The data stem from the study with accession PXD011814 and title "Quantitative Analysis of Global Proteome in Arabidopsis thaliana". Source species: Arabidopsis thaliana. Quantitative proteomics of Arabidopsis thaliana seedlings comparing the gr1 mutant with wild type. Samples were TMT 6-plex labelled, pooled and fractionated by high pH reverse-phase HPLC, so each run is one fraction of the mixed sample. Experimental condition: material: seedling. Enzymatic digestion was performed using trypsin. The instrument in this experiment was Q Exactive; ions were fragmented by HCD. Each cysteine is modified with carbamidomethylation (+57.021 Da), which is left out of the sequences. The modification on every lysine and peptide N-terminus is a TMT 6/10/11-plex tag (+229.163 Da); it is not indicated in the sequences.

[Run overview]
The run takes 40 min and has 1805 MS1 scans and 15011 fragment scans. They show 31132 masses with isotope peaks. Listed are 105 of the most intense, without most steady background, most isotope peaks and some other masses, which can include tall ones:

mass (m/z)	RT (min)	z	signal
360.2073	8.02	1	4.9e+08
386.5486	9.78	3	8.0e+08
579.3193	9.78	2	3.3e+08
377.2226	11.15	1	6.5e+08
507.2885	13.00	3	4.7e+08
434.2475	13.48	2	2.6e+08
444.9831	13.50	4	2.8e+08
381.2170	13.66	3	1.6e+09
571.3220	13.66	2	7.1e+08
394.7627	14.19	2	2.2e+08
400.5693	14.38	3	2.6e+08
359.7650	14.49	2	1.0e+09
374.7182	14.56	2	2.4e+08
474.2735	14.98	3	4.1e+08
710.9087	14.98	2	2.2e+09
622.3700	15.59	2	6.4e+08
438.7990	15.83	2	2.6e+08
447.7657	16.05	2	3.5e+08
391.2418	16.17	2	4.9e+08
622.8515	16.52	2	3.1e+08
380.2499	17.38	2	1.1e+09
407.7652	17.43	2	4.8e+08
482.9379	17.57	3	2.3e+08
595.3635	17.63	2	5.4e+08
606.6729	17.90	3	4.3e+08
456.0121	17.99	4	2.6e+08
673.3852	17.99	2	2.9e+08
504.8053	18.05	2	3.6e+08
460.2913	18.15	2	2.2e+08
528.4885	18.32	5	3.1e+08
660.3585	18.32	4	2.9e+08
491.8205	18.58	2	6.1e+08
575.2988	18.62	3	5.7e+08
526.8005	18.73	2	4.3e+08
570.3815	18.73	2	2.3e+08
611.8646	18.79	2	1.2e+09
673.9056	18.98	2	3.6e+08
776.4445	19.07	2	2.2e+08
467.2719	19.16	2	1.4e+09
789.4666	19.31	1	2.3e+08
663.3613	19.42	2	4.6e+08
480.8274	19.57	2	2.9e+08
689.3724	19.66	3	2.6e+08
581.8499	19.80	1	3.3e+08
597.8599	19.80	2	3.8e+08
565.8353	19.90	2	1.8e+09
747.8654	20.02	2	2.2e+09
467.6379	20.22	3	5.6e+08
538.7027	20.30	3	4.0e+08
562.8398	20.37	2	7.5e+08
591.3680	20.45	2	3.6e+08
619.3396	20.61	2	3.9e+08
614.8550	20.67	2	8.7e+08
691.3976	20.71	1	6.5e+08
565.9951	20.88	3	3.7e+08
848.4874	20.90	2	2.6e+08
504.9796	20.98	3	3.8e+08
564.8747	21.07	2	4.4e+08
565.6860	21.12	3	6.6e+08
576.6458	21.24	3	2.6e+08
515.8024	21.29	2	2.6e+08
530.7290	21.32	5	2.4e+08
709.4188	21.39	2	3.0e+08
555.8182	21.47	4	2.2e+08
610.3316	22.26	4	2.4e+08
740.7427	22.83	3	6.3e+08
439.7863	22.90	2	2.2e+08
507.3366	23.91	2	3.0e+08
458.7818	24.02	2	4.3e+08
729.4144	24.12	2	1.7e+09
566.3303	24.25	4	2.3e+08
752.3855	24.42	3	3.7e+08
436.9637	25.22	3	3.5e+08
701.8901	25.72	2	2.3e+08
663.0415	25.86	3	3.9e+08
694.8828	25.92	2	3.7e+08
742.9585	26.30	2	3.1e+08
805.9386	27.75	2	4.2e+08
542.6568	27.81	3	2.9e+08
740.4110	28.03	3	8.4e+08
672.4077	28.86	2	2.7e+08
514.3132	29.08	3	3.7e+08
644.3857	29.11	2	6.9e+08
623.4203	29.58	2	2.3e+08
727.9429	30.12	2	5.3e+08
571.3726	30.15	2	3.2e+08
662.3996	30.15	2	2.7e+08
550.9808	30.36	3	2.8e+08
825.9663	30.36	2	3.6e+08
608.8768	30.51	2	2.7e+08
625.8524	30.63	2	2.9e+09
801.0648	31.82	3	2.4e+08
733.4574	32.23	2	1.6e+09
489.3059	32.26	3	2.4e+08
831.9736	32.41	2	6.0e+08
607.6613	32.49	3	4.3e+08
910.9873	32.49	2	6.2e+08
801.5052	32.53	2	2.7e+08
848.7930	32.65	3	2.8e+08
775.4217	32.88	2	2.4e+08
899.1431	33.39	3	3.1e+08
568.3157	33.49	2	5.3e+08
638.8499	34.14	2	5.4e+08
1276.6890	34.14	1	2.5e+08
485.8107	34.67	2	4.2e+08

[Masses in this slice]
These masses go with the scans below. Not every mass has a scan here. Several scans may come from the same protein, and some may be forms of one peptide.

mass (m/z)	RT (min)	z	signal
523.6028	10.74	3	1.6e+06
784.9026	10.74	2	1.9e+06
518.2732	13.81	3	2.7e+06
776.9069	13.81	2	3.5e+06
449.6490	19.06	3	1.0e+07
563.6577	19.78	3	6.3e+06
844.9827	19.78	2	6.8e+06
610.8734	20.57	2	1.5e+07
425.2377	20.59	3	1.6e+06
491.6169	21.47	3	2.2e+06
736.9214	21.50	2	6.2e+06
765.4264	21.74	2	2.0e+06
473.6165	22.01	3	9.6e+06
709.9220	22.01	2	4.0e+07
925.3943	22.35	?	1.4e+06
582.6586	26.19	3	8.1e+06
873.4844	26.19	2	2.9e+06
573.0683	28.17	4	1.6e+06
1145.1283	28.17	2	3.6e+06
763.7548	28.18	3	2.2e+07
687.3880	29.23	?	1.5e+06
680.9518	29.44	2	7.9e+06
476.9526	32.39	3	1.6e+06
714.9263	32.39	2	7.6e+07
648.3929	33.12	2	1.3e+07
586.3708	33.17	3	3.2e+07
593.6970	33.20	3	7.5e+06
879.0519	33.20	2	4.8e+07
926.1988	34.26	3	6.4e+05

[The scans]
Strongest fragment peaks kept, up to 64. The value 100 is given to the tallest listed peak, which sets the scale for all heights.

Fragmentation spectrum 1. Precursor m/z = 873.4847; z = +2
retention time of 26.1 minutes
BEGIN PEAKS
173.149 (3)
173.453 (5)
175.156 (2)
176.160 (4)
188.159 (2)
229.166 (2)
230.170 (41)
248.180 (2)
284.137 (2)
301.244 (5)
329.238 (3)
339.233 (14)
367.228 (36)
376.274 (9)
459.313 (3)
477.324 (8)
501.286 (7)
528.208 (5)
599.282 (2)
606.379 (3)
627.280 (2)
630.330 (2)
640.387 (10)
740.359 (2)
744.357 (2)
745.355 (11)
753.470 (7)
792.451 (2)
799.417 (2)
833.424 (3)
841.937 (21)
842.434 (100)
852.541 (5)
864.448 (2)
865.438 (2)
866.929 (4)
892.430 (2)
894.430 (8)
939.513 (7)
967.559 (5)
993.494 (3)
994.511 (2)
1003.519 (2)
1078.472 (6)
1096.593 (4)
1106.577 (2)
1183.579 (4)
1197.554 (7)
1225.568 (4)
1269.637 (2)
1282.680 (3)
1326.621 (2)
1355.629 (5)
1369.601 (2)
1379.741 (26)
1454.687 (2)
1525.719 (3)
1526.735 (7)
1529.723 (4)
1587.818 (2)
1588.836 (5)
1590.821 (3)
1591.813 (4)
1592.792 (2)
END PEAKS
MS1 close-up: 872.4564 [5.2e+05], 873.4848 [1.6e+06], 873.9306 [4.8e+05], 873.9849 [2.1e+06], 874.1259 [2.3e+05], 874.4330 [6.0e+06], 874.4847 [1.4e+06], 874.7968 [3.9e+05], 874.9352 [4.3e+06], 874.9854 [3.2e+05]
Sequences that fit:
1. HPWEDVLYTK (99%)
Peak assignments:
  230.17 intact tag
  339.23 a(1)
  367.23 b(1)
  376.27 y(1)
  459.31 y(2)-H2O
  477.32 y(2)
  528.21 internal-PWED
  627.28 internal-PWEDV
  640.39 y(3)
  740.36 internal-PWEDVL
  753.47 y(4)
  852.54 y(5)
  894.43 b(5)
  967.56 y(6)
  993.49 b(6)
  1096.59 y(7)
  1106.58 b(7)
  1269.64 b(8)
  1282.68 y(8)
  1379.74 y(9)
Likely interfering peptide: VGDEDFGEFM[+15.9949]K [z=2] - b(3) 501.29, b(4) 630.33, b(5) 745.36, y(4) 799.42

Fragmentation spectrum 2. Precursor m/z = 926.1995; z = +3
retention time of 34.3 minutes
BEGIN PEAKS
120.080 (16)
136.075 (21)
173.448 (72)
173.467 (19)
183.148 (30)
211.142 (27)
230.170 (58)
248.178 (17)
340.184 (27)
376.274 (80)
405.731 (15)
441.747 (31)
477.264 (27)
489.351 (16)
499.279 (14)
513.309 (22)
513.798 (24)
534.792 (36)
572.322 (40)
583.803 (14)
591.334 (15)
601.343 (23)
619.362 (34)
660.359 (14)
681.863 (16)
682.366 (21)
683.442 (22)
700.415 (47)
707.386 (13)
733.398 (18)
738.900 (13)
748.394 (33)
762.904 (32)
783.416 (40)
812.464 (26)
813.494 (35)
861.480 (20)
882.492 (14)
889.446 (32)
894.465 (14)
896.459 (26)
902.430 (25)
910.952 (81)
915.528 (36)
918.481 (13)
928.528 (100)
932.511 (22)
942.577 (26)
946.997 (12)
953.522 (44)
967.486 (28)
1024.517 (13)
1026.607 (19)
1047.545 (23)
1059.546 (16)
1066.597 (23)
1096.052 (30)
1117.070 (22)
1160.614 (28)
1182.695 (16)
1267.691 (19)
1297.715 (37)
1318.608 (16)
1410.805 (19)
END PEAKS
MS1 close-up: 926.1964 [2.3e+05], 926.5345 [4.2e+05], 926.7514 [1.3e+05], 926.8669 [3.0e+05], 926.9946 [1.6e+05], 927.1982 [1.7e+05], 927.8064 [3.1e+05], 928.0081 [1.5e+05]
Sequences that fit:
1. SLGNVIDPLEVIN[+0.9840]GVTLEGLHK (85%)
Peak assignments:
  230.17 intact tag
  340.18 internal-PLE
  376.27 y(1)
  513.80 y(7)(2+)
  601.34 b(4)
  683.44 y(4)
  700.42 b(5)
  812.46 y(5)
  813.49 b(6)
  928.53 b(7)
  1026.61 y(7)
  1182.70 y(9)
  1267.69 b(10)
  1297.72 y(10)
  1410.81 y(11)

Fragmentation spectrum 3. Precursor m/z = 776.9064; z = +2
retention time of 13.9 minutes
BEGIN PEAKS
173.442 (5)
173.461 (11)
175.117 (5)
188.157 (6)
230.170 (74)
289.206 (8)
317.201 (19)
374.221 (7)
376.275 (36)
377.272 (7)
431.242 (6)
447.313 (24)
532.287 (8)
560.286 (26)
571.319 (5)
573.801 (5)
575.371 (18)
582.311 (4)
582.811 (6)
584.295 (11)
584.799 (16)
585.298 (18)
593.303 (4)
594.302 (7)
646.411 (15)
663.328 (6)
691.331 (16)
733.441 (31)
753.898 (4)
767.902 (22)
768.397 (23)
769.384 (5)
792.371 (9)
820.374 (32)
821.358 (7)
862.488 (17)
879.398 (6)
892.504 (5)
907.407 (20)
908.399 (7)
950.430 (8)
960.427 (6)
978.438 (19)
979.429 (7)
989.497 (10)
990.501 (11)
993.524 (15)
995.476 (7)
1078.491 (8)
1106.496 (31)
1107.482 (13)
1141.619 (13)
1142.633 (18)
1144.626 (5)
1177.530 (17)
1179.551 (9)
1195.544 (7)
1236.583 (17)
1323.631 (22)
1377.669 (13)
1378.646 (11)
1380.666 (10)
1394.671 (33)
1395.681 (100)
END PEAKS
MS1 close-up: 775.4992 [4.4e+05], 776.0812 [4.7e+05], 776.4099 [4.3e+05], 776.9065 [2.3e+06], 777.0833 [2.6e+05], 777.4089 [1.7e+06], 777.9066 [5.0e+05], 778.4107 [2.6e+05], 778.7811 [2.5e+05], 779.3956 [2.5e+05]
Sequences that fit:
1. SGGEMESAQAK (99%)
Peak assignments:
  230.17 intact tag
  289.21 a(1)
  317.20 b(1)
  374.22 b(2)
  376.28 y(1)
  431.24 b(3)
  447.31 y(2)
  560.29 b(4)
  575.37 y(3)
  646.41 y(4)
  663.33 a(5)
  691.33 b(5)
  733.44 y(5)
  767.90 parent-H2O(2+)
  768.40 parent-NH3(2+)
  792.37 a(6)
  820.37 b(6)
  862.49 y(6)
  907.41 b(7)
  960.43 b(8)-H2O
  978.44 b(8)
  993.52 y(7)
  1106.50 b(9)
  1177.53 b(10)

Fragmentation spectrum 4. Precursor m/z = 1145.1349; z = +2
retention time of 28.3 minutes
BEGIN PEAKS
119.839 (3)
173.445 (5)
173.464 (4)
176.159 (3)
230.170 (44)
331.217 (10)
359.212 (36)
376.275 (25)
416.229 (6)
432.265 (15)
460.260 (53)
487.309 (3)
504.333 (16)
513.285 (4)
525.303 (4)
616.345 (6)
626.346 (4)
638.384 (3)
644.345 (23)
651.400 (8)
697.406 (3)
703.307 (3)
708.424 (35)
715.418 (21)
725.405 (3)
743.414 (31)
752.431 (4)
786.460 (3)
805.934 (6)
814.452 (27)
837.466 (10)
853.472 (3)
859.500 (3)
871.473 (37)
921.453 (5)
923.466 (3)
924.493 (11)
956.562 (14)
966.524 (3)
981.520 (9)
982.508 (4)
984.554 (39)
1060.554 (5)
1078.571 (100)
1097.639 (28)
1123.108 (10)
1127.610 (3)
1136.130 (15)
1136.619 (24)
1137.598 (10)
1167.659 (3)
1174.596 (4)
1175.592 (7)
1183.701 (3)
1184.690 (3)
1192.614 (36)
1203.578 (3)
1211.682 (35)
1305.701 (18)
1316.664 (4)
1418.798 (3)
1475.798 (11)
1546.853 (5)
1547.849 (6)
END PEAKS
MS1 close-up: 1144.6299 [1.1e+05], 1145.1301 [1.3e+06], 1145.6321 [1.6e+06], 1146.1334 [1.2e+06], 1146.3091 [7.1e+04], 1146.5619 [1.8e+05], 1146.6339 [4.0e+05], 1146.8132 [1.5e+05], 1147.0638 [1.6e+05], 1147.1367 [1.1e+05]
Sequences that fit:
1. ETPSVAGIINPGSEGFQK (90%)
Peak assignments:
  230.17 intact tag
  331.22 a(1)
  359.21 b(1)
  376.28 y(1)
  432.27 a(2)
  460.26 b(2)
  487.31 y(2)-NH3
  504.33 y(2)
  525.30 internal-PSVAGI
  644.35 b(4)
  651.40 y(3)
  708.42 y(4)
  715.42 a(5)
  725.41 b(5)-H2O
  743.41 b(5)
  786.46 a(6)
  814.45 b(6)
  837.47 y(5)
  871.47 b(7)
  924.49 y(6)
  956.56 a(8)
  981.52 y(7)
  984.55 b(8)
  1060.55 y(8)-H2O
  1078.57 y(8)
  1097.64 b(9)
  1136.13 parent-H2O(2+)
  1136.62 parent-NH3(2+)
  1174.60 y(9)-H2O
  1175.59 y(9)-NH3
  1192.61 y(9)
  1211.68 b(10)
  1305.70 y(10)
  1475.80 y(12)
  1546.85 y(13)
  1547.85 y(13) M+1

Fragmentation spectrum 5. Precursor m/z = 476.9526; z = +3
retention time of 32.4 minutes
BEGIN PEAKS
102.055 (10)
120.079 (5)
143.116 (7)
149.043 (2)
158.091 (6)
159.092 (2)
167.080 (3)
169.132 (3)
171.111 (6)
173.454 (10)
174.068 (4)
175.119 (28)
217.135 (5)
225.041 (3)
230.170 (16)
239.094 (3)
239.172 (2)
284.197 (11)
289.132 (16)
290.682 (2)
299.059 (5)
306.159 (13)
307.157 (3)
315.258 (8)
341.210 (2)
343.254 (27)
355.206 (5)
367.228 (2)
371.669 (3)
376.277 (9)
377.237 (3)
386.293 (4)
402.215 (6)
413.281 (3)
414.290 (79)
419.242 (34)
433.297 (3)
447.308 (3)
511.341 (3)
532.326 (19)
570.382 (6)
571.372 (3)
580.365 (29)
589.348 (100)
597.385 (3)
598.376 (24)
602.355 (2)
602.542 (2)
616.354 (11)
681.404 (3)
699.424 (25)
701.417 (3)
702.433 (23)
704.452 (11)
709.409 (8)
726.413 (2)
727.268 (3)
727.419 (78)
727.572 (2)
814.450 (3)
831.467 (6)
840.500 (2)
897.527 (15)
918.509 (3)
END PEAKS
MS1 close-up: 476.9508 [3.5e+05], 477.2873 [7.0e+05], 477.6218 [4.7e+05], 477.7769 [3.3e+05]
Sequences that fit:
1. IAPSELGILMR (99%)
Peak assignments:
  102.06 imm E
  143.12 internal-LG-CO
  158.09 y(1)-NH3
  171.11 internal-LG
  175.12 y(1)
  230.17 intact tag
  284.20 internal-LGI
  289.13 y(2)-NH3
  306.16 y(2)
  315.26 a(1)
  343.25 b(1)
  386.29 a(2)
  402.22 y(3)-NH3
  414.29 b(2)
  419.24 y(3)
  511.34 b(3)
  532.33 y(4)
  570.38 a(4)
  580.37 b(4)-H2O
  589.35 y(5)
  598.38 b(4)
  699.42 a(5)
  702.43 y(6)
  709.41 b(5)-H2O
  727.42 b(5)
  814.45 y(7)-NH3
  831.47 y(7)
  840.50 b(6)
  897.53 b(7)
  918.51 y(8)

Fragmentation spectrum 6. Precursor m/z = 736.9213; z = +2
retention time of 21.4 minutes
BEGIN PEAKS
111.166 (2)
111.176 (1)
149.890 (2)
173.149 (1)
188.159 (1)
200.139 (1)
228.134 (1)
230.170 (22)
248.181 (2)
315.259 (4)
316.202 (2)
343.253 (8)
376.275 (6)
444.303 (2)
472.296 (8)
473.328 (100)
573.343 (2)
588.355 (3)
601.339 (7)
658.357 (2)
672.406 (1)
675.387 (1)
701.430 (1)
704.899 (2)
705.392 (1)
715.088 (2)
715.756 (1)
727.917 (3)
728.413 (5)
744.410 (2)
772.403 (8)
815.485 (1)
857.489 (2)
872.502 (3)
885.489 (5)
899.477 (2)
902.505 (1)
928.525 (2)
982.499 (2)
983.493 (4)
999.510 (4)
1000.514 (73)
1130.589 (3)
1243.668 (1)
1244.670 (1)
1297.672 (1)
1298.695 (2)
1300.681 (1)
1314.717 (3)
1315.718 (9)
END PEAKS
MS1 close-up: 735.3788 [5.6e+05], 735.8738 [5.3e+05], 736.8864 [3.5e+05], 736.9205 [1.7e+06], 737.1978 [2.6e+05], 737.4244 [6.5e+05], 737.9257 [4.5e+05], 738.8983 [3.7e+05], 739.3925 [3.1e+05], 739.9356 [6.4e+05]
Sequences that fit:
1. LEEGNLDPK (99%)
Peak assignments:
  200.14 internal-NL-CO
  228.13 internal-NL
  230.17 intact tag
  315.26 a(1)
  343.25 b(1)
  376.28 y(1)
  444.30 a(2)
  472.30 b(2)
  473.33 y(2)
  573.34 a(3)
  588.36 y(3)
  601.34 b(3)
  658.36 b(4)
  727.92 parent-H2O(2+)
  728.41 parent-NH3(2+)
  744.41 a(5)
  772.40 b(5)
  815.49 y(5)
  857.49 a(6)
  872.50 y(6)
  885.49 b(6)
  982.50 b(7)-H2O
  983.49 b(7)-NH3
  1000.51 b(7)
  1130.59 y(8)

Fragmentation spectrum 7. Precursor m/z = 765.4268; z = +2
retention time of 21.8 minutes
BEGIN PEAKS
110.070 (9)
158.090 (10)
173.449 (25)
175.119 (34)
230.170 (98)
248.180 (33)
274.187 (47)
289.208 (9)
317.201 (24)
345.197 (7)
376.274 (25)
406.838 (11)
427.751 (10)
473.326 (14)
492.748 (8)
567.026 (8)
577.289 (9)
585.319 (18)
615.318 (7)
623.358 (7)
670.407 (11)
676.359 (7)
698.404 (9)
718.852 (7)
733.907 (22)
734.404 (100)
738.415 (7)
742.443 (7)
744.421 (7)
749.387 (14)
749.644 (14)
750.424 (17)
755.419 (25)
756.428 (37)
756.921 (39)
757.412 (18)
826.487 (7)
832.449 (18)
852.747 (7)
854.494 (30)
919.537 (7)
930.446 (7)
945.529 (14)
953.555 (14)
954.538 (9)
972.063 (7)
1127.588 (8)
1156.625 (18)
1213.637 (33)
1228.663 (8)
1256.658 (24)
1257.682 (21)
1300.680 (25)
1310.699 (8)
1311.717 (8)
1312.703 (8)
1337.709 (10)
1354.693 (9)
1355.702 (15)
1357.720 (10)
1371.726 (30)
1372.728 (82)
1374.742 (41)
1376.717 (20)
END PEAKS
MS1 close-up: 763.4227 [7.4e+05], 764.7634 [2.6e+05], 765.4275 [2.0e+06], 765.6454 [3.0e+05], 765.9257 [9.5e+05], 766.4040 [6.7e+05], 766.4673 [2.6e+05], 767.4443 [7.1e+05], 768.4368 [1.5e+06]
Sequences that fit:
1. SGPNLGVVSSEVR (99%)
Peak assignments:
  158.09 y(1)-NH3
  175.12 y(1)
  230.17 intact tag
  274.19 y(2)
  289.21 a(1)
  317.20 b(1)
  577.29 y(5)
  585.32 b(4)
  670.41 a(5)
  676.36 y(6)
  698.40 b(5)
  755.42 b(6)
  756.43 parent-H2O(2+)
  756.92 parent-NH3(2+)
  757.41 y(7)-H2O
  832.45 y(8)
  854.49 b(7)
  945.53 y(9)
  953.56 b(8)
  1156.63 y(11)
  1213.64 y(12)
  1228.66 a(11)
  1256.66 b(11)
  1337.71 b(12)-H2O

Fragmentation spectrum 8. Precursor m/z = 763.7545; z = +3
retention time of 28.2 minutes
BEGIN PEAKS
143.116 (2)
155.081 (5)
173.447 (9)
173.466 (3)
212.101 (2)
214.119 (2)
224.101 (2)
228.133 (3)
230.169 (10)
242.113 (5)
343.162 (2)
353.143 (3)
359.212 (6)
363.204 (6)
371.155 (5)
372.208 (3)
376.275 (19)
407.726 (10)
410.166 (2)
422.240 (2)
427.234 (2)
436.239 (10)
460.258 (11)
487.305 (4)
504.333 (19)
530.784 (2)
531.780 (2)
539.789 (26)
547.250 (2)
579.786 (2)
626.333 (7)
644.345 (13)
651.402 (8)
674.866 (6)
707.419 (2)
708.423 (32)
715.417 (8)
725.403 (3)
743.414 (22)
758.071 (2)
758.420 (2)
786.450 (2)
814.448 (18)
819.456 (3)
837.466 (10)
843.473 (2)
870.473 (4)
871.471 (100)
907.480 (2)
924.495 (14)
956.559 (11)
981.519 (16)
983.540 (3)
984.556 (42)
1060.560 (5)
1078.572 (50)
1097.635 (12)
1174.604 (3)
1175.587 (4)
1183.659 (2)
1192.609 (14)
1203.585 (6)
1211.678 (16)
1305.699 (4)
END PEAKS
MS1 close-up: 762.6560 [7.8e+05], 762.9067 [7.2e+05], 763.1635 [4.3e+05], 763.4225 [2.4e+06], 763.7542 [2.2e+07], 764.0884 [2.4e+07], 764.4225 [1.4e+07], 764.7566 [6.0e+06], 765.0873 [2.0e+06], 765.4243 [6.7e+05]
Same neutral mass as scan 4, at another charge and at about the same time. The peaks in common include that scan's y(3), y(4), y(5), y(6), y(7), y(8), y(9) and y(10).
Sequences that fit:
1. ETPSVAGIINPGSEGFQK (99%)
Peak assignments:
  155.08 internal-PG
  212.10 internal-NP
  224.10 internal-PGS-H2O
  228.13 internal-IN
  230.17 intact tag
  242.11 internal-PGS
  359.21 b(1)
  371.16 internal-PGSE
  376.28 y(1)
  460.26 b(2)
  487.31 y(2)-NH3
  504.33 y(2)
  530.78 y(8)-H2O(2+)
  539.79 y(8)(2+)
  626.33 b(4)-H2O
  644.35 b(4)
  651.40 y(3)
  708.42 y(4)
  715.42 a(5)
  725.40 b(5)-H2O
  743.41 b(5)
  758.07 parent-NH3(3+)
  786.45 a(6)
  814.45 b(6)
  819.46 y(5)-H2O
  837.47 y(5)
  843.47 a(7)
  871.47 b(7)
  924.50 y(6)
  956.56 a(8)
  981.52 y(7)
  984.56 b(8)
  1060.56 y(8)-H2O
  1078.57 y(8)
  1097.64 b(9)
  1174.60 y(9)-H2O
  1175.59 y(9)-NH3
  1192.61 y(9)
  1211.68 b(10)
  1305.70 y(10)

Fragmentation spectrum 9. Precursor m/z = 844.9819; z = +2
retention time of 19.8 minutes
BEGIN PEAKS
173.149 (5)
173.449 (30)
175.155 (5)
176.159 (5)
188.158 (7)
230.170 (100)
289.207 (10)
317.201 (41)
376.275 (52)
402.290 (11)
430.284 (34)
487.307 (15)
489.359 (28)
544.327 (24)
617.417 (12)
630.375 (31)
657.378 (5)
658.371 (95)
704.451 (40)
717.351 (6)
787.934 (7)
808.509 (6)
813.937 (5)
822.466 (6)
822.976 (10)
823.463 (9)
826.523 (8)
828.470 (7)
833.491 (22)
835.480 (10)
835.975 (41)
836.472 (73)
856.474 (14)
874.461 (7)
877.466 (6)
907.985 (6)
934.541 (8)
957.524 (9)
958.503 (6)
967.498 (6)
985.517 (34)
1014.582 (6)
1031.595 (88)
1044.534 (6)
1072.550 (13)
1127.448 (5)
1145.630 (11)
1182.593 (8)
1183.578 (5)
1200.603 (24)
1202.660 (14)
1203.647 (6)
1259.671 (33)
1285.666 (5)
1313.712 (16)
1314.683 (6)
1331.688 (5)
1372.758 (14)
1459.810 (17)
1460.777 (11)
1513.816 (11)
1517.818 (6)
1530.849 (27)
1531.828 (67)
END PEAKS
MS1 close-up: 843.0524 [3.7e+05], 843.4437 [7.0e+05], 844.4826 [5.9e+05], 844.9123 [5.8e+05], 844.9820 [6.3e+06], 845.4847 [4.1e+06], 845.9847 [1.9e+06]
Sequences that fit:
1. SLGGNPTESQLK (99%)
Peak assignments:
  230.17 intact tag
  289.21 a(1)
  317.20 b(1)
  376.28 y(1)
  402.29 a(2)
  430.28 b(2)
  487.31 b(3)
  489.36 y(2)
  544.33 b(4)
  617.42 y(3)
  630.38 a(5)
  658.37 b(5)
  704.45 y(4)
  833.49 y(5)
  835.98 parent-H2O(2+)
  836.47 parent-NH3(2+)
  856.47 b(7)
  934.54 y(6)
  957.52 a(8)
  967.50 b(8)-H2O
  985.52 b(8)
  1014.58 y(7)-NH3
  1031.60 y(7)
  1072.55 b(9)
  1145.63 y(8)
  1182.59 b(10)-H2O
  1183.58 b(10)-NH3
  1200.60 b(10)
  1202.66 y(9)
  1259.67 y(10)
  1372.76 y(11)

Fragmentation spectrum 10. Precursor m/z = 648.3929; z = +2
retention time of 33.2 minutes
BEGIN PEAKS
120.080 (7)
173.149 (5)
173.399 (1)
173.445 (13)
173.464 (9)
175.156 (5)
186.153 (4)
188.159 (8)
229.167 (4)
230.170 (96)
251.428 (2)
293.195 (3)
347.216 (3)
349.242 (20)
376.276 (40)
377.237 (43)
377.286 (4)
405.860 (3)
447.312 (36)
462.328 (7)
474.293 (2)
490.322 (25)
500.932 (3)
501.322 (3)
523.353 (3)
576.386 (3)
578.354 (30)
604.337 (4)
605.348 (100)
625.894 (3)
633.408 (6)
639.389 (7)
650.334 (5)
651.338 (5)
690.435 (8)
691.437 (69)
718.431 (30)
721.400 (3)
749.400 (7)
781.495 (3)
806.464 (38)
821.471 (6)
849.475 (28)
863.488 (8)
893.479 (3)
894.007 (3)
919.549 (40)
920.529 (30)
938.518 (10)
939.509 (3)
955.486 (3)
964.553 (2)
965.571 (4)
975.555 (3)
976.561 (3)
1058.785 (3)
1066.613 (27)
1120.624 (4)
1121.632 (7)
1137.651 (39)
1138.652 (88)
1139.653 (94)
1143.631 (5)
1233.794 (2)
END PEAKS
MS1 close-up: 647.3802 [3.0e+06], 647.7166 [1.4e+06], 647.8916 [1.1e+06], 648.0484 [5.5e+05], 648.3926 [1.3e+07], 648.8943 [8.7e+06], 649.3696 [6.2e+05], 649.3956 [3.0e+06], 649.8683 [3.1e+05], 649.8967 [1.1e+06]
Sequences that fit:
1. FLDLMAK (99%)
Peak assignments:
  120.08 imm F
  230.17 intact tag
  349.24 a(1)
  376.28 y(1)
  377.24 b(1)
  447.31 y(2)
  462.33 a(2)
  490.32 b(2)
  578.35 y(3)
  605.35 b(3)
  639.39 parent-H2O(2+)
  690.44 a(4)
  691.44 y(4)
  718.43 b(4)
  806.46 y(5)
  849.48 b(5)
  919.55 y(6)

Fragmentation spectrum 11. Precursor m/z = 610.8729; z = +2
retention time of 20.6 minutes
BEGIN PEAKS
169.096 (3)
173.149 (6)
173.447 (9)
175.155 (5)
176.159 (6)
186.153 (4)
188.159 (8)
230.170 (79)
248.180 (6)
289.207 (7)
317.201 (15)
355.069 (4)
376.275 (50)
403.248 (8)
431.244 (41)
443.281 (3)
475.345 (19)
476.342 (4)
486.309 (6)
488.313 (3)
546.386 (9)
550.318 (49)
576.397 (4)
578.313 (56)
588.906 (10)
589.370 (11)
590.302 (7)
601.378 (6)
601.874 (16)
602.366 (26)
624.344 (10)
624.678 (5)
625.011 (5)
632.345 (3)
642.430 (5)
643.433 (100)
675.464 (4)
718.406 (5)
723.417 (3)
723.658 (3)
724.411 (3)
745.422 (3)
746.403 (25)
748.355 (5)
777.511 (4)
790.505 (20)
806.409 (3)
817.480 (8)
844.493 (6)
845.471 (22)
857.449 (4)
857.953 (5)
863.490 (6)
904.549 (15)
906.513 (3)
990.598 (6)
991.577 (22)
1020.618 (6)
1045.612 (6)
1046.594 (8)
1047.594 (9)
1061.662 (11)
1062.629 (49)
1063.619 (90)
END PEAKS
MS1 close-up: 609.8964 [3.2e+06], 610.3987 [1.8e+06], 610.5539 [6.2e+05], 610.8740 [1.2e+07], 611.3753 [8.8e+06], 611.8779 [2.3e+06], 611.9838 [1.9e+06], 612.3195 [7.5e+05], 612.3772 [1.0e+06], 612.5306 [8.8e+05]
Sequences that fit:
1. SNFPAVK (99%)
Peak assignments:
  169.10 internal-PA
  230.17 intact tag
  289.21 a(1)
  317.20 b(1)
  376.28 y(1)
  403.25 a(2)
  431.24 b(2)
  475.35 y(2)
  546.39 y(3)
  550.32 a(3)
  578.31 b(3)
  601.87 parent-H2O(2+)
  602.37 parent-NH3(2+)
  643.43 y(4)
  718.41 a(5)
  746.40 b(5)
  790.51 y(5)
  817.48 a(6)
  845.47 b(6)
  904.55 y(6)

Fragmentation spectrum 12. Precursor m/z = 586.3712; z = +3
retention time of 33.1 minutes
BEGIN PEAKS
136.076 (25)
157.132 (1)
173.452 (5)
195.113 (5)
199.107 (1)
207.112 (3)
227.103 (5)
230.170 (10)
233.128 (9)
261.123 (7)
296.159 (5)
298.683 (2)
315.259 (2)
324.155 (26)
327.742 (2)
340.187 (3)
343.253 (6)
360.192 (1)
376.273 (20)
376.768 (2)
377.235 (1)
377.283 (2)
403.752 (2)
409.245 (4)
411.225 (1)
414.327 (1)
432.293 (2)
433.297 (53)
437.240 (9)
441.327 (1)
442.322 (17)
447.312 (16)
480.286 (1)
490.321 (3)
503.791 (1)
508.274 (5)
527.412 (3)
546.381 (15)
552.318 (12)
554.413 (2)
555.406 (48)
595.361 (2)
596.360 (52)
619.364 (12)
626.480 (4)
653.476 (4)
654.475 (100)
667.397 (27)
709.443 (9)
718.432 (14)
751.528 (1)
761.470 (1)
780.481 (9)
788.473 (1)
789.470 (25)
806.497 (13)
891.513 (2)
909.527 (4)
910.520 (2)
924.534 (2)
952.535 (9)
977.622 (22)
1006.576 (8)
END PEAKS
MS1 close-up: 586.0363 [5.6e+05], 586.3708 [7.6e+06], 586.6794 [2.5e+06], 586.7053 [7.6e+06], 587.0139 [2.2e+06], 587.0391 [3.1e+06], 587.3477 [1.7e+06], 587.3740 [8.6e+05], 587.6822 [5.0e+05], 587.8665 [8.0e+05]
Sequences that fit:
1. LVIVPPELAYGK (99%)
Peak assignments:
  136.08 imm Y
  195.11 internal-PP
  199.11 internal-PE-CO
  227.10 internal-PE
  230.17 intact tag
  298.68 y(3)(2+)
  315.26 a(1)
  324.16 internal-PPE
  340.19 internal-PEL
  343.25 b(1)
  376.27 y(1)
  411.23 internal-PELA
  414.33 a(2)
  433.30 y(2)
  437.24 internal-PPEL
  442.32 b(2)
  503.79 y(7)(2+)
  508.27 internal-PPELA
  527.41 a(3)
  552.32 y(8)(2+)
  555.41 b(3)
  596.36 y(3)
  626.48 a(4)
  654.48 b(4)
  667.40 y(4)
  751.53 b(5)
  780.48 y(5)
  891.51 y(6)-H2O
  909.53 y(6)
  977.62 b(7)
  1006.58 y(7)

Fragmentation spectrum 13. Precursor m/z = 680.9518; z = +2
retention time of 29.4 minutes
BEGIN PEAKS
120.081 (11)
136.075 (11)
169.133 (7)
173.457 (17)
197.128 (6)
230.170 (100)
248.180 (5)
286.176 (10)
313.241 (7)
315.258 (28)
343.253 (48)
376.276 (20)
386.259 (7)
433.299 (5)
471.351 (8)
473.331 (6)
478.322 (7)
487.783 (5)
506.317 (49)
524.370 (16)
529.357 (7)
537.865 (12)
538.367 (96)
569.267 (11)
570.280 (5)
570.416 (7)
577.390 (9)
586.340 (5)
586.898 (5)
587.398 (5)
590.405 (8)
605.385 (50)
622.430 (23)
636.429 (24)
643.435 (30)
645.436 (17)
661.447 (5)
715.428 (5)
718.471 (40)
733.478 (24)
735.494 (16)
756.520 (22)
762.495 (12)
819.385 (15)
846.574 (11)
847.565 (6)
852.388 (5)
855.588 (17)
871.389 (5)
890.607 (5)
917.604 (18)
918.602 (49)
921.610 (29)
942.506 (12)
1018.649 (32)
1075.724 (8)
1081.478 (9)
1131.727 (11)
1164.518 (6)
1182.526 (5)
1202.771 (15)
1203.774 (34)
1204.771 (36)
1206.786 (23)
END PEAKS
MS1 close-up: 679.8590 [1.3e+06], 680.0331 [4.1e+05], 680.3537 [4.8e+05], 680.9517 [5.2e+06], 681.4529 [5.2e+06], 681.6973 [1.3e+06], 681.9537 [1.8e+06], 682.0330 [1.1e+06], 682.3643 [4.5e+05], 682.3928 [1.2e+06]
Sequences that fit:
1. LYVLKPVA (99%)
Peak assignments:
  136.08 imm Y
  169.13 internal-PV-CO
  197.13 internal-PV
  230.17 intact tag
  286.18 y(3)
  315.26 a(1)
  343.25 b(1)
  471.35 internal-LK
  478.32 a(2)
  506.32 b(2)
  529.36 b(5)-H2O(2+)
  538.37 b(5)(2+)
  570.42 internal-VLK
  577.39 a(3)
  586.90 b(6)(2+)
  587.40 b(6)(2+) M+1
  605.39 b(3)
  636.43 b(7)(2+)
  643.44 y(4)
  718.47 b(4)
  733.48 internal-YVLK
  756.52 y(5)
  855.59 y(6)
  1018.65 y(7)
  1075.72 b(5)

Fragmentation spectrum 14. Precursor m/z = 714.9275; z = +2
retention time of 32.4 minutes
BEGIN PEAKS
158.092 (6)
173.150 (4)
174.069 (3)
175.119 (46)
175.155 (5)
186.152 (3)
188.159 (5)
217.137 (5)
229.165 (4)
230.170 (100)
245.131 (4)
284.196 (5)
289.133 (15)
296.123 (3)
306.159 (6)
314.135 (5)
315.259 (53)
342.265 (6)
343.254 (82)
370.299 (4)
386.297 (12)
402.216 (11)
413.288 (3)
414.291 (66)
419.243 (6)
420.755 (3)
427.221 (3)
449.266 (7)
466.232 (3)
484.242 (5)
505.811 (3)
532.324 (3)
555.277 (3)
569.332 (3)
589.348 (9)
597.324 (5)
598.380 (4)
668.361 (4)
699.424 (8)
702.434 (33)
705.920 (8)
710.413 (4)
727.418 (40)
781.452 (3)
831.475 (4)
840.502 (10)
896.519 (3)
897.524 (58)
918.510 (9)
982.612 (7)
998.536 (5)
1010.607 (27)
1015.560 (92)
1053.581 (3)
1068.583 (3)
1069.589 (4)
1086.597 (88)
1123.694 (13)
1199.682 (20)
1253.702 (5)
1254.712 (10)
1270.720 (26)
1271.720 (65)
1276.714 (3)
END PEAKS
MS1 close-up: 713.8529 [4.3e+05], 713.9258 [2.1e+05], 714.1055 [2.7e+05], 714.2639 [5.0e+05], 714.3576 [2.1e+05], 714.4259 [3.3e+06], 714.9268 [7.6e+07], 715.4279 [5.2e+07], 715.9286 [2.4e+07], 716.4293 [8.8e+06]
The same neutral mass as scan 5, in a different charge state and at about the same time. The peaks in common include scan 5's y(1), y(2), y(3), y(4), y(5), y(6), y(7) and y(8).
Sequences that fit:
1. IAPSELGILMR (99%)
Peak assignments:
  158.09 y(1)-NH3
  175.12 y(1)
  217.14 internal-LM-CO
  230.17 intact tag
  245.13 internal-LM
  284.20 internal-LGI
  289.13 y(2)-NH3
  296.12 internal-PSE-H2O
  306.16 y(2)
  314.14 internal-PSE
  315.26 a(1)
  343.25 b(1)
  386.30 a(2)
  402.22 y(3)-NH3
  414.29 b(2)
  419.24 y(3)
  427.22 internal-PSEL
  484.24 internal-PSELG
  532.32 y(4)
  589.35 y(5)
  597.32 internal-PSELGI
  598.38 b(4)
  699.42 a(5)
  702.43 y(6)
  705.92 parent-H2O(2+)
  727.42 b(5)
  831.48 y(7)
  840.50 b(6)
  897.52 b(7)
  918.51 y(8)
  982.61 a(8)
  998.54 y(9)-NH3
  1010.61 b(8)
  1015.56 y(9)
  1068.58 y(10)-H2O
  1086.60 y(10)
  1123.69 b(9)

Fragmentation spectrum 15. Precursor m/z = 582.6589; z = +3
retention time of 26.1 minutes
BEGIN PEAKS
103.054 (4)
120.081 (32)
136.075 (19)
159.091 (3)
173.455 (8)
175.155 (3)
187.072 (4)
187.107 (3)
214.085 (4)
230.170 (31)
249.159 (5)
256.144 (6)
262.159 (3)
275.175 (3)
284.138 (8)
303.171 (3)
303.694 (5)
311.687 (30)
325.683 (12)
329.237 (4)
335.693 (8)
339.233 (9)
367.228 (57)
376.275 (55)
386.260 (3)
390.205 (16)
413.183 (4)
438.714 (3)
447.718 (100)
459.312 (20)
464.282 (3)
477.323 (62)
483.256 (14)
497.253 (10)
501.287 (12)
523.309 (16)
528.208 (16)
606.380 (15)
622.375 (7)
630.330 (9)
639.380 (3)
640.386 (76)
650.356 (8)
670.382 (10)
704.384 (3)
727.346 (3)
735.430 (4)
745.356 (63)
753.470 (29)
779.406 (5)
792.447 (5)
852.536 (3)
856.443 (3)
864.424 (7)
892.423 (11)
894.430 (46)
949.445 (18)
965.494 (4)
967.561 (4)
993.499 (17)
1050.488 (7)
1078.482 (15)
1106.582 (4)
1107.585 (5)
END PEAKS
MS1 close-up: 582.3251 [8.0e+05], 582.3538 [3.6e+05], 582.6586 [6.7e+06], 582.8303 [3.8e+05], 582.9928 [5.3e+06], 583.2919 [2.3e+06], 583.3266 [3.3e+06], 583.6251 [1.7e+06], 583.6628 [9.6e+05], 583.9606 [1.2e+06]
Same neutral mass as scan 1, in a different charge state and at about the same time. Recurring here: that scan's b(6), b(7), y(1), y(2), y(3), y(4), y(5) and y(6).
Sequences that fit:
1. HPWEDVLYTK (99%)
Peak assignments:
  136.08 imm Y
  159.09 imm W
  230.17 intact tag
  256.14 internal-PW-CO
  284.14 internal-PW
  325.68 b(3)(2+)
  339.23 a(1)
  367.23 b(1)
  376.28 y(1)
  390.21 b(4)(2+)
  413.18 internal-PWE
  438.71 b(5)-H2O(2+)
  447.72 b(5)(2+)
  459.31 y(2)-H2O
  464.28 b(2)
  477.32 y(2)
  497.25 b(6)(2+)
  528.21 internal-PWED
  622.38 y(3)-H2O
  640.39 y(3)
  650.36 b(3)
  753.47 y(4)
  779.41 b(4)
  852.54 y(5)
  894.43 b(5)
  967.56 y(6)
  993.50 b(6)
  1106.58 b(7)
  1107.59 b(7) M+1

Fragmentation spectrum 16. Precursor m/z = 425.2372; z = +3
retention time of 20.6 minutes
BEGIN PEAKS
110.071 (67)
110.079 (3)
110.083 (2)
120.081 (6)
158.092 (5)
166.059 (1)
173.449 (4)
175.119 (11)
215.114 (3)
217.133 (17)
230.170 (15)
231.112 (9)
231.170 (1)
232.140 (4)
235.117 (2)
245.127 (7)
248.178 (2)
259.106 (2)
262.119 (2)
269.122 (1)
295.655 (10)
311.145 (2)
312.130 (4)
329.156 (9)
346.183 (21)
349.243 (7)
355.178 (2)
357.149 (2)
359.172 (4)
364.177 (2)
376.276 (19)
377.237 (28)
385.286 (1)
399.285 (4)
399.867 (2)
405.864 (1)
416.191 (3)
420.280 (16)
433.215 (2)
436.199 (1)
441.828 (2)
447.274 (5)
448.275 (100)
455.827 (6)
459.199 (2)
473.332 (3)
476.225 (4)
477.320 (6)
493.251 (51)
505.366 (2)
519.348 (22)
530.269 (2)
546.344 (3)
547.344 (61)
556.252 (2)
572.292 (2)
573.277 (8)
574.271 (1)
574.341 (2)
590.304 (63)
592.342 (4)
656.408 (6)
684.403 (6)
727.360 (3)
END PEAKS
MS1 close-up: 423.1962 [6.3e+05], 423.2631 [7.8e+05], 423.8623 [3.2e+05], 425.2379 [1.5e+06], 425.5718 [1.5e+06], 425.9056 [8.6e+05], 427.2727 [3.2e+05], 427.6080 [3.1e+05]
Sequences that fit:
1. FAVHPFNGR (99%)
Peak assignments:
  110.07 imm H
  120.08 imm F
  158.09 y(1)-NH3
  175.12 y(1)
  215.11 y(2)-NH3
  217.13 internal-PF-CO
  230.17 intact tag
  232.14 y(2)
  235.12 internal-HP
  245.13 internal-PF
  262.12 internal-FN
  295.66 y(5)(2+)
  329.16 y(3)-NH3
  346.18 y(3)
  349.24 a(1)
  359.17 internal-PFN
  377.24 b(1)
  416.19 internal-PFNG
  420.28 a(2)
  448.28 b(2)
  476.23 y(4)-NH3
  493.25 y(4)
  519.35 a(3)
  547.34 b(3)
  573.28 y(5)-NH3
  590.30 y(5)
  656.41 a(4)
  684.40 b(4)
  727.36 y(6)

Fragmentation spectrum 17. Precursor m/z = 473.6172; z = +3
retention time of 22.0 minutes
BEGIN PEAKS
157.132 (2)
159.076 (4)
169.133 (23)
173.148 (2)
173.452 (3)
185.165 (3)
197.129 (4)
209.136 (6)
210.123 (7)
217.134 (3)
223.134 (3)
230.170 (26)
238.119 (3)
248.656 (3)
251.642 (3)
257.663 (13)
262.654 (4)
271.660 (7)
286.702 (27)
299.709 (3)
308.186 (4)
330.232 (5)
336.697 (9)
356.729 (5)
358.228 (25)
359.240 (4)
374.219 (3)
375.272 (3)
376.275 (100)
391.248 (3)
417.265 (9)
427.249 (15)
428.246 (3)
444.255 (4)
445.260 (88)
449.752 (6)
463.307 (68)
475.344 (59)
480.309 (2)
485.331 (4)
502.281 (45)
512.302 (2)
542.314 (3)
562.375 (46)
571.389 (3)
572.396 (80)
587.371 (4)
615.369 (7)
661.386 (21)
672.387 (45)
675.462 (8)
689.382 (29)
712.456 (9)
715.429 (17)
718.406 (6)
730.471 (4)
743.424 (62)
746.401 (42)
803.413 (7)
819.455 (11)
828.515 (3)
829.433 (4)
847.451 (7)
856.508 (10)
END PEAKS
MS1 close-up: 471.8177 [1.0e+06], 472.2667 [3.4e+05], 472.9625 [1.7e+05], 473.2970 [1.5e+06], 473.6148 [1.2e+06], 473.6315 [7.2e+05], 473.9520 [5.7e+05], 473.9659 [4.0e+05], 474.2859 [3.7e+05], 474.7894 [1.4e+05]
Sequences that fit:
1. QSPFGTPVK (99%)
Peak assignments:
  159.08 internal-GT
  169.13 internal-PV-CO
  197.13 internal-PV
  230.17 intact tag
  286.70 y(3)(2+)
  330.23 a(1)
  356.73 y(5)-H2O(2+)
  358.23 b(1)
  376.28 y(1)
  417.27 a(2)
  427.25 b(2)-H2O
  445.26 b(2)
  475.34 y(2)
  542.31 b(3)
  572.40 y(3)
  661.39 a(4)
  689.38 b(4)
  712.46 y(5)-H2O
  718.41 a(5)
  730.47 y(5)
  746.40 b(5)
  819.46 a(6)
  829.43 b(6)-H2O
  847.45 b(6)

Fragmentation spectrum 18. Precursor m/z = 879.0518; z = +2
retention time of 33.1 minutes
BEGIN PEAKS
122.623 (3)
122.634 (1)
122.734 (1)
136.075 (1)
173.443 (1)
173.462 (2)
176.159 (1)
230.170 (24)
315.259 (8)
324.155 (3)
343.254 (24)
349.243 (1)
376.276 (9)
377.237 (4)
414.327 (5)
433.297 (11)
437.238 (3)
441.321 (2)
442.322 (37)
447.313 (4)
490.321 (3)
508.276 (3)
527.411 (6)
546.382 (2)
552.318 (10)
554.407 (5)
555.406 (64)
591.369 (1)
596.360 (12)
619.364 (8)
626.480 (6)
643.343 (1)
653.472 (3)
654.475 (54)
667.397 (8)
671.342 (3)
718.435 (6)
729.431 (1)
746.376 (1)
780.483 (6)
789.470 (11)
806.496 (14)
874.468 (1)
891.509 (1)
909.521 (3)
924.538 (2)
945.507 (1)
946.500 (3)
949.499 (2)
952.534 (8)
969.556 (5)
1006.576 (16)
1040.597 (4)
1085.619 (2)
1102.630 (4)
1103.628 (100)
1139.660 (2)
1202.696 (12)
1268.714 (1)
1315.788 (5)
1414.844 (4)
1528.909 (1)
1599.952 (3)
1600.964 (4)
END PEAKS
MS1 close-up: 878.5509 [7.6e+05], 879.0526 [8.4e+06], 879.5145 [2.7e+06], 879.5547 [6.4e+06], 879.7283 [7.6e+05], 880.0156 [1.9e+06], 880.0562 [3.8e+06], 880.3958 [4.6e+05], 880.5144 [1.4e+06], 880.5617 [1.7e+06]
Same neutral mass as scan 12, in a different charge state and at about the same time. Recurring here: that scan's y(1), y(2), y(3), y(4), y(5), y(6), y(7) and y(8)(2+).
Sequences that fit:
1. LVIVPPELAYGK (99%)
Peak assignments:
  136.08 imm Y
  230.17 intact tag
  315.26 a(1)
  324.16 internal-PPE
  343.25 b(1)
  376.28 y(1)
  414.33 a(2)
  433.30 y(2)
  437.24 internal-PPEL
  442.32 b(2)
  508.28 internal-PPELA
  527.41 a(3)
  552.32 y(8)(2+)
  555.41 b(3)
  596.36 y(3)
  626.48 a(4)
  654.48 b(4)
  667.40 y(4)
  671.34 internal-PPELAY
  780.48 y(5)
  891.51 y(6)-H2O
  909.52 y(6)
  1006.58 y(7)
  1085.62 y(8)-H2O
  1103.63 y(8)
  1202.70 y(9)
  1315.79 y(10)
  1414.84 y(11)

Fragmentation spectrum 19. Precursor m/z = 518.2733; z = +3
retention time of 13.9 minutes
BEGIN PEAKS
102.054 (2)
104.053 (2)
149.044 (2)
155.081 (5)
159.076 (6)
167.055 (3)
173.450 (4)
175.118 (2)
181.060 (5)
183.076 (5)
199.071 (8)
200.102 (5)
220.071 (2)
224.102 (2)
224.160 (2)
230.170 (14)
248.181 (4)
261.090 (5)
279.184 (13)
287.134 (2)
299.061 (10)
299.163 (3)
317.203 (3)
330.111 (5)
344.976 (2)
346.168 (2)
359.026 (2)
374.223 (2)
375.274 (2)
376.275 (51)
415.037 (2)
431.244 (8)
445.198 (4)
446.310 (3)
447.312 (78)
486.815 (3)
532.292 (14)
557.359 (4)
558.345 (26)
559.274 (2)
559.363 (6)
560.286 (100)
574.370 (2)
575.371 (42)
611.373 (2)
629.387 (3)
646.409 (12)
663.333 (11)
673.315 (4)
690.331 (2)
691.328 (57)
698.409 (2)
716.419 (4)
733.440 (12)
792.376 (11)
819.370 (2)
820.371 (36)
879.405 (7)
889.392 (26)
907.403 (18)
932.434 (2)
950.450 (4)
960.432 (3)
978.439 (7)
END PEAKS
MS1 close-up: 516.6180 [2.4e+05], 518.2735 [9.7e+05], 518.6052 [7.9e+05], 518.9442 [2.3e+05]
Same neutral mass as scan 3, in a different charge state and at about the same time. The peaks in common include scan 3's b(6), b(7), b(8), y(1), y(2), y(3), y(4) and y(5).
Sequences that fit:
1. SGGEMESAQAK (99%)
Peak assignments:
  102.05 imm E
  104.05 imm M
  159.08 internal-SA
  200.10 internal-AQ
  224.16 y(2)(2+)
  230.17 intact tag
  261.09 internal-EM
  287.13 internal-SAQ
  317.20 b(1)
  374.22 b(2)
  376.28 y(1)
  431.24 b(3)
  447.31 y(2)
  532.29 a(4)
  557.36 y(3)-H2O
  558.35 y(3)-NH3
  560.29 b(4)
  575.37 y(3)
  629.39 y(4)-NH3
  646.41 y(4)
  663.33 a(5)
  673.32 b(5)-H2O
  691.33 b(5)
  716.42 y(5)-NH3
  733.44 y(5)
  792.38 a(6)
  820.37 b(6)
  879.41 a(7)
  889.39 b(7)-H2O
  907.40 b(7)
  950.45 a(8)
  960.43 b(8)-H2O
  978.44 b(8)

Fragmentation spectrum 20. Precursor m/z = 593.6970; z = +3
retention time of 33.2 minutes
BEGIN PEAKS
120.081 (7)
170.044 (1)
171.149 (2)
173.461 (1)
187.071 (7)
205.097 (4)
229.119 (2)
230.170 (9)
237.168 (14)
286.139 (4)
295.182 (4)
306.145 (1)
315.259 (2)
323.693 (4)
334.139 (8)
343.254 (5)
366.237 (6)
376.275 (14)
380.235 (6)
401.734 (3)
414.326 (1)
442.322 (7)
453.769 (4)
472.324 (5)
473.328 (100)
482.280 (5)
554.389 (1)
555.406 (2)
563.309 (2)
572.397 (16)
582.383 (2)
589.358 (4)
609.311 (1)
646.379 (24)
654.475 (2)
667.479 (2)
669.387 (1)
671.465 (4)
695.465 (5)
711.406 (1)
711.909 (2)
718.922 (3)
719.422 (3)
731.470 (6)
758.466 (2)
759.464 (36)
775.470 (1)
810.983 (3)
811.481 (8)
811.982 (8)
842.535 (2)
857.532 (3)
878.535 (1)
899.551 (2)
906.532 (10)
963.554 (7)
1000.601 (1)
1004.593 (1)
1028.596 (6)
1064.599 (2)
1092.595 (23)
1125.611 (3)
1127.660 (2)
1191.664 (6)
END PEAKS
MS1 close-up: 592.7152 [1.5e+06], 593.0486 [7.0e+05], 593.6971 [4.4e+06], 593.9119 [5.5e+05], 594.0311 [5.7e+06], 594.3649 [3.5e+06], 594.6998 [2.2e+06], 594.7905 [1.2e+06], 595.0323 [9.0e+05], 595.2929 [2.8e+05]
Sequences that fit:
1. LVLVRSYGLAGFVR (30%)
Peak assignments:
  120.08 imm F
  230.17 intact tag
  315.26 a(1)
  343.25 b(1)
  414.33 a(2)
  442.32 b(2)
  555.41 b(3)
  563.31 y(10)(2+)
  654.48 b(4)
  669.39 y(12)(2+)
  718.92 y(13)(2+)
  719.42 y(7)
  1125.61 y(10)

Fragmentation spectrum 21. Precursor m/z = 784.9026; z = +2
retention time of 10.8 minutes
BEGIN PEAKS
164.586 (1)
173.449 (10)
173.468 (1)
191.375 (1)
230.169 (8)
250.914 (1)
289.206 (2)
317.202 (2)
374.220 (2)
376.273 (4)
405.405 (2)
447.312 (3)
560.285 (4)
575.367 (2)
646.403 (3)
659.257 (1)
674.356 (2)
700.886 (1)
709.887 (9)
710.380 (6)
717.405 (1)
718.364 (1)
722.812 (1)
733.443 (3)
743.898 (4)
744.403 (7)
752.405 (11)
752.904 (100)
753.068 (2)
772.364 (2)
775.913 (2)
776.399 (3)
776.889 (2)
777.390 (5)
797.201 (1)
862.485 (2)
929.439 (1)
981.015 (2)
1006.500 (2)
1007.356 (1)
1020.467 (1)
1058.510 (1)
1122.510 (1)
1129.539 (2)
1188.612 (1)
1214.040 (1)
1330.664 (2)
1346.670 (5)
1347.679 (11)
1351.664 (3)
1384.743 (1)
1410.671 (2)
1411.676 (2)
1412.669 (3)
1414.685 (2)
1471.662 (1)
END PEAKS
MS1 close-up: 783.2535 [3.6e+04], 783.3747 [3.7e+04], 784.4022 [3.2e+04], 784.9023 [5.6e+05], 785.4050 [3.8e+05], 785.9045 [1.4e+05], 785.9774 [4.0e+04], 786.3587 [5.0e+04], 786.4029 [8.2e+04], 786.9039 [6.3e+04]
Compared with scan 3, the neutral mass is about 15.99 Da heavier. The peaks in common include that scan's b(2), b(4), y(1), y(2), y(3), y(4), y(5) and y(6). Moved by the same mass: scan 3's b(9) to 1122.51.
Sequences that fit:
1. SGGEM[+15.9949]ESAQAK (90%)
Peak assignments:
  230.17 intact tag
  289.21 a(1)
  317.20 b(1)
  374.22 b(2)
  376.27 y(1)
  447.31 y(2)
  560.29 b(4)
  575.37 y(3)
  646.40 y(4)
  733.44 y(5)
  752.90 parent-CH4SO(2+)
  772.36 b(6)-CH4SO
  775.91 parent-H2O(2+)
  776.40 parent-NH3(2+)
  862.49 y(6)
  1122.51 b(9)

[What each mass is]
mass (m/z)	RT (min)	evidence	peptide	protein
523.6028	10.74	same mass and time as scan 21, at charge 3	SGGEM[+15.9949]ESAQAK	ACLB-1 (or a close relative)
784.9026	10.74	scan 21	SGGEM[+15.9949]ESAQAK	ACLB-1 (or a close relative)
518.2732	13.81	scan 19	SGGEMESAQAK	ACLB-1 (or a close relative)
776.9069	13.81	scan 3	SGGEMESAQAK	ACLB-1 (or a close relative)
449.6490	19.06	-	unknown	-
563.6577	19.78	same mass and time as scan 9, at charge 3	SLGGNPTESQLK	CML14
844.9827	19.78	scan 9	SLGGNPTESQLK	CML14
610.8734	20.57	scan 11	SNFPAVK	ACLB-1
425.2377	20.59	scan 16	FAVHPFNGR	TWN2
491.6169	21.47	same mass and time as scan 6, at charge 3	LEEGNLDPK	TWN2
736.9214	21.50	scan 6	LEEGNLDPK	TWN2
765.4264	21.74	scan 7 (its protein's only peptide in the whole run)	SGPNLGVVSSEVR	MED18 (rests on one peptide)
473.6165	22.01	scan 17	QSPFGTPVK	FKBP16-4
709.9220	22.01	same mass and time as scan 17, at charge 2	QSPFGTPVK	FKBP16-4
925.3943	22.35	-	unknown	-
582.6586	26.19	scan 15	HPWEDVLYTK	ACLB-1 (or a close relative)
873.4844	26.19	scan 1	HPWEDVLYTK	ACLB-1 (or a close relative)
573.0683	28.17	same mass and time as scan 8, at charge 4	ETPSVAGIINPGSEGFQK	ACLB-1 (or a close relative)
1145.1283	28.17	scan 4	ETPSVAGIINPGSEGFQK	ACLB-1 (or a close relative)
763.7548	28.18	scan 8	ETPSVAGIINPGSEGFQK	ACLB-1 (or a close relative)
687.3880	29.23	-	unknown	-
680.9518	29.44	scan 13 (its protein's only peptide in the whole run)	LYVLKPVA	AGAL1 (rests on one peptide)
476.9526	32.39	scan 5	IAPSELGILMR	CML14 (or a close relative)
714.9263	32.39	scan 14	IAPSELGILMR	CML14 (or a close relative)
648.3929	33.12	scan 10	FLDLMAK	CML14 (or a close relative)
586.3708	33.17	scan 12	LVIVPPELAYGK	FKBP16-4
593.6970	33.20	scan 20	LVLVRSYGLAGFVR (only a guess)	-
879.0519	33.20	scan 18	LVIVPPELAYGK	FKBP16-4
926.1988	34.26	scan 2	SLGNVIDPLEVIN[+0.9840]GVTLEGLHK	TWN2

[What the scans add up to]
- Scans 1, 3, 4, 8, 11, 15, 19 and 21: 4 peptides of ATP-citrate synthase beta chain protein 1 (ACLB-1, Q9C522). These scans cover residues 36-53, 278-288, 509-515 and 599-608 of its 608 residues. 3 of the peptides could also come from a close relative.
- Scans 2, 6 and 16: 3 peptides of Valine--tRNA ligase, mitochondrial 1 (TWN2, P93736). These scans cover residues 394-402, 699-720 and 722-730 of its 1108 residues.
- Scans 5, 9, 10 and 14: 3 peptides of Probable calcium-binding protein CML14 (CML14, Q8VZ50). These scans cover residues 29-51 and 68-74 of its 148 residues. 2 of the peptides could also come from a close relative.
- Scans 12, 17 and 18: 2 peptides of Peptidyl-prolyl cis-trans isomerase FKBP16-4, chloroplastic (FKBP16-4, Q9SR70). These scans cover residues 184-195 and 218-226 of its 230 residues.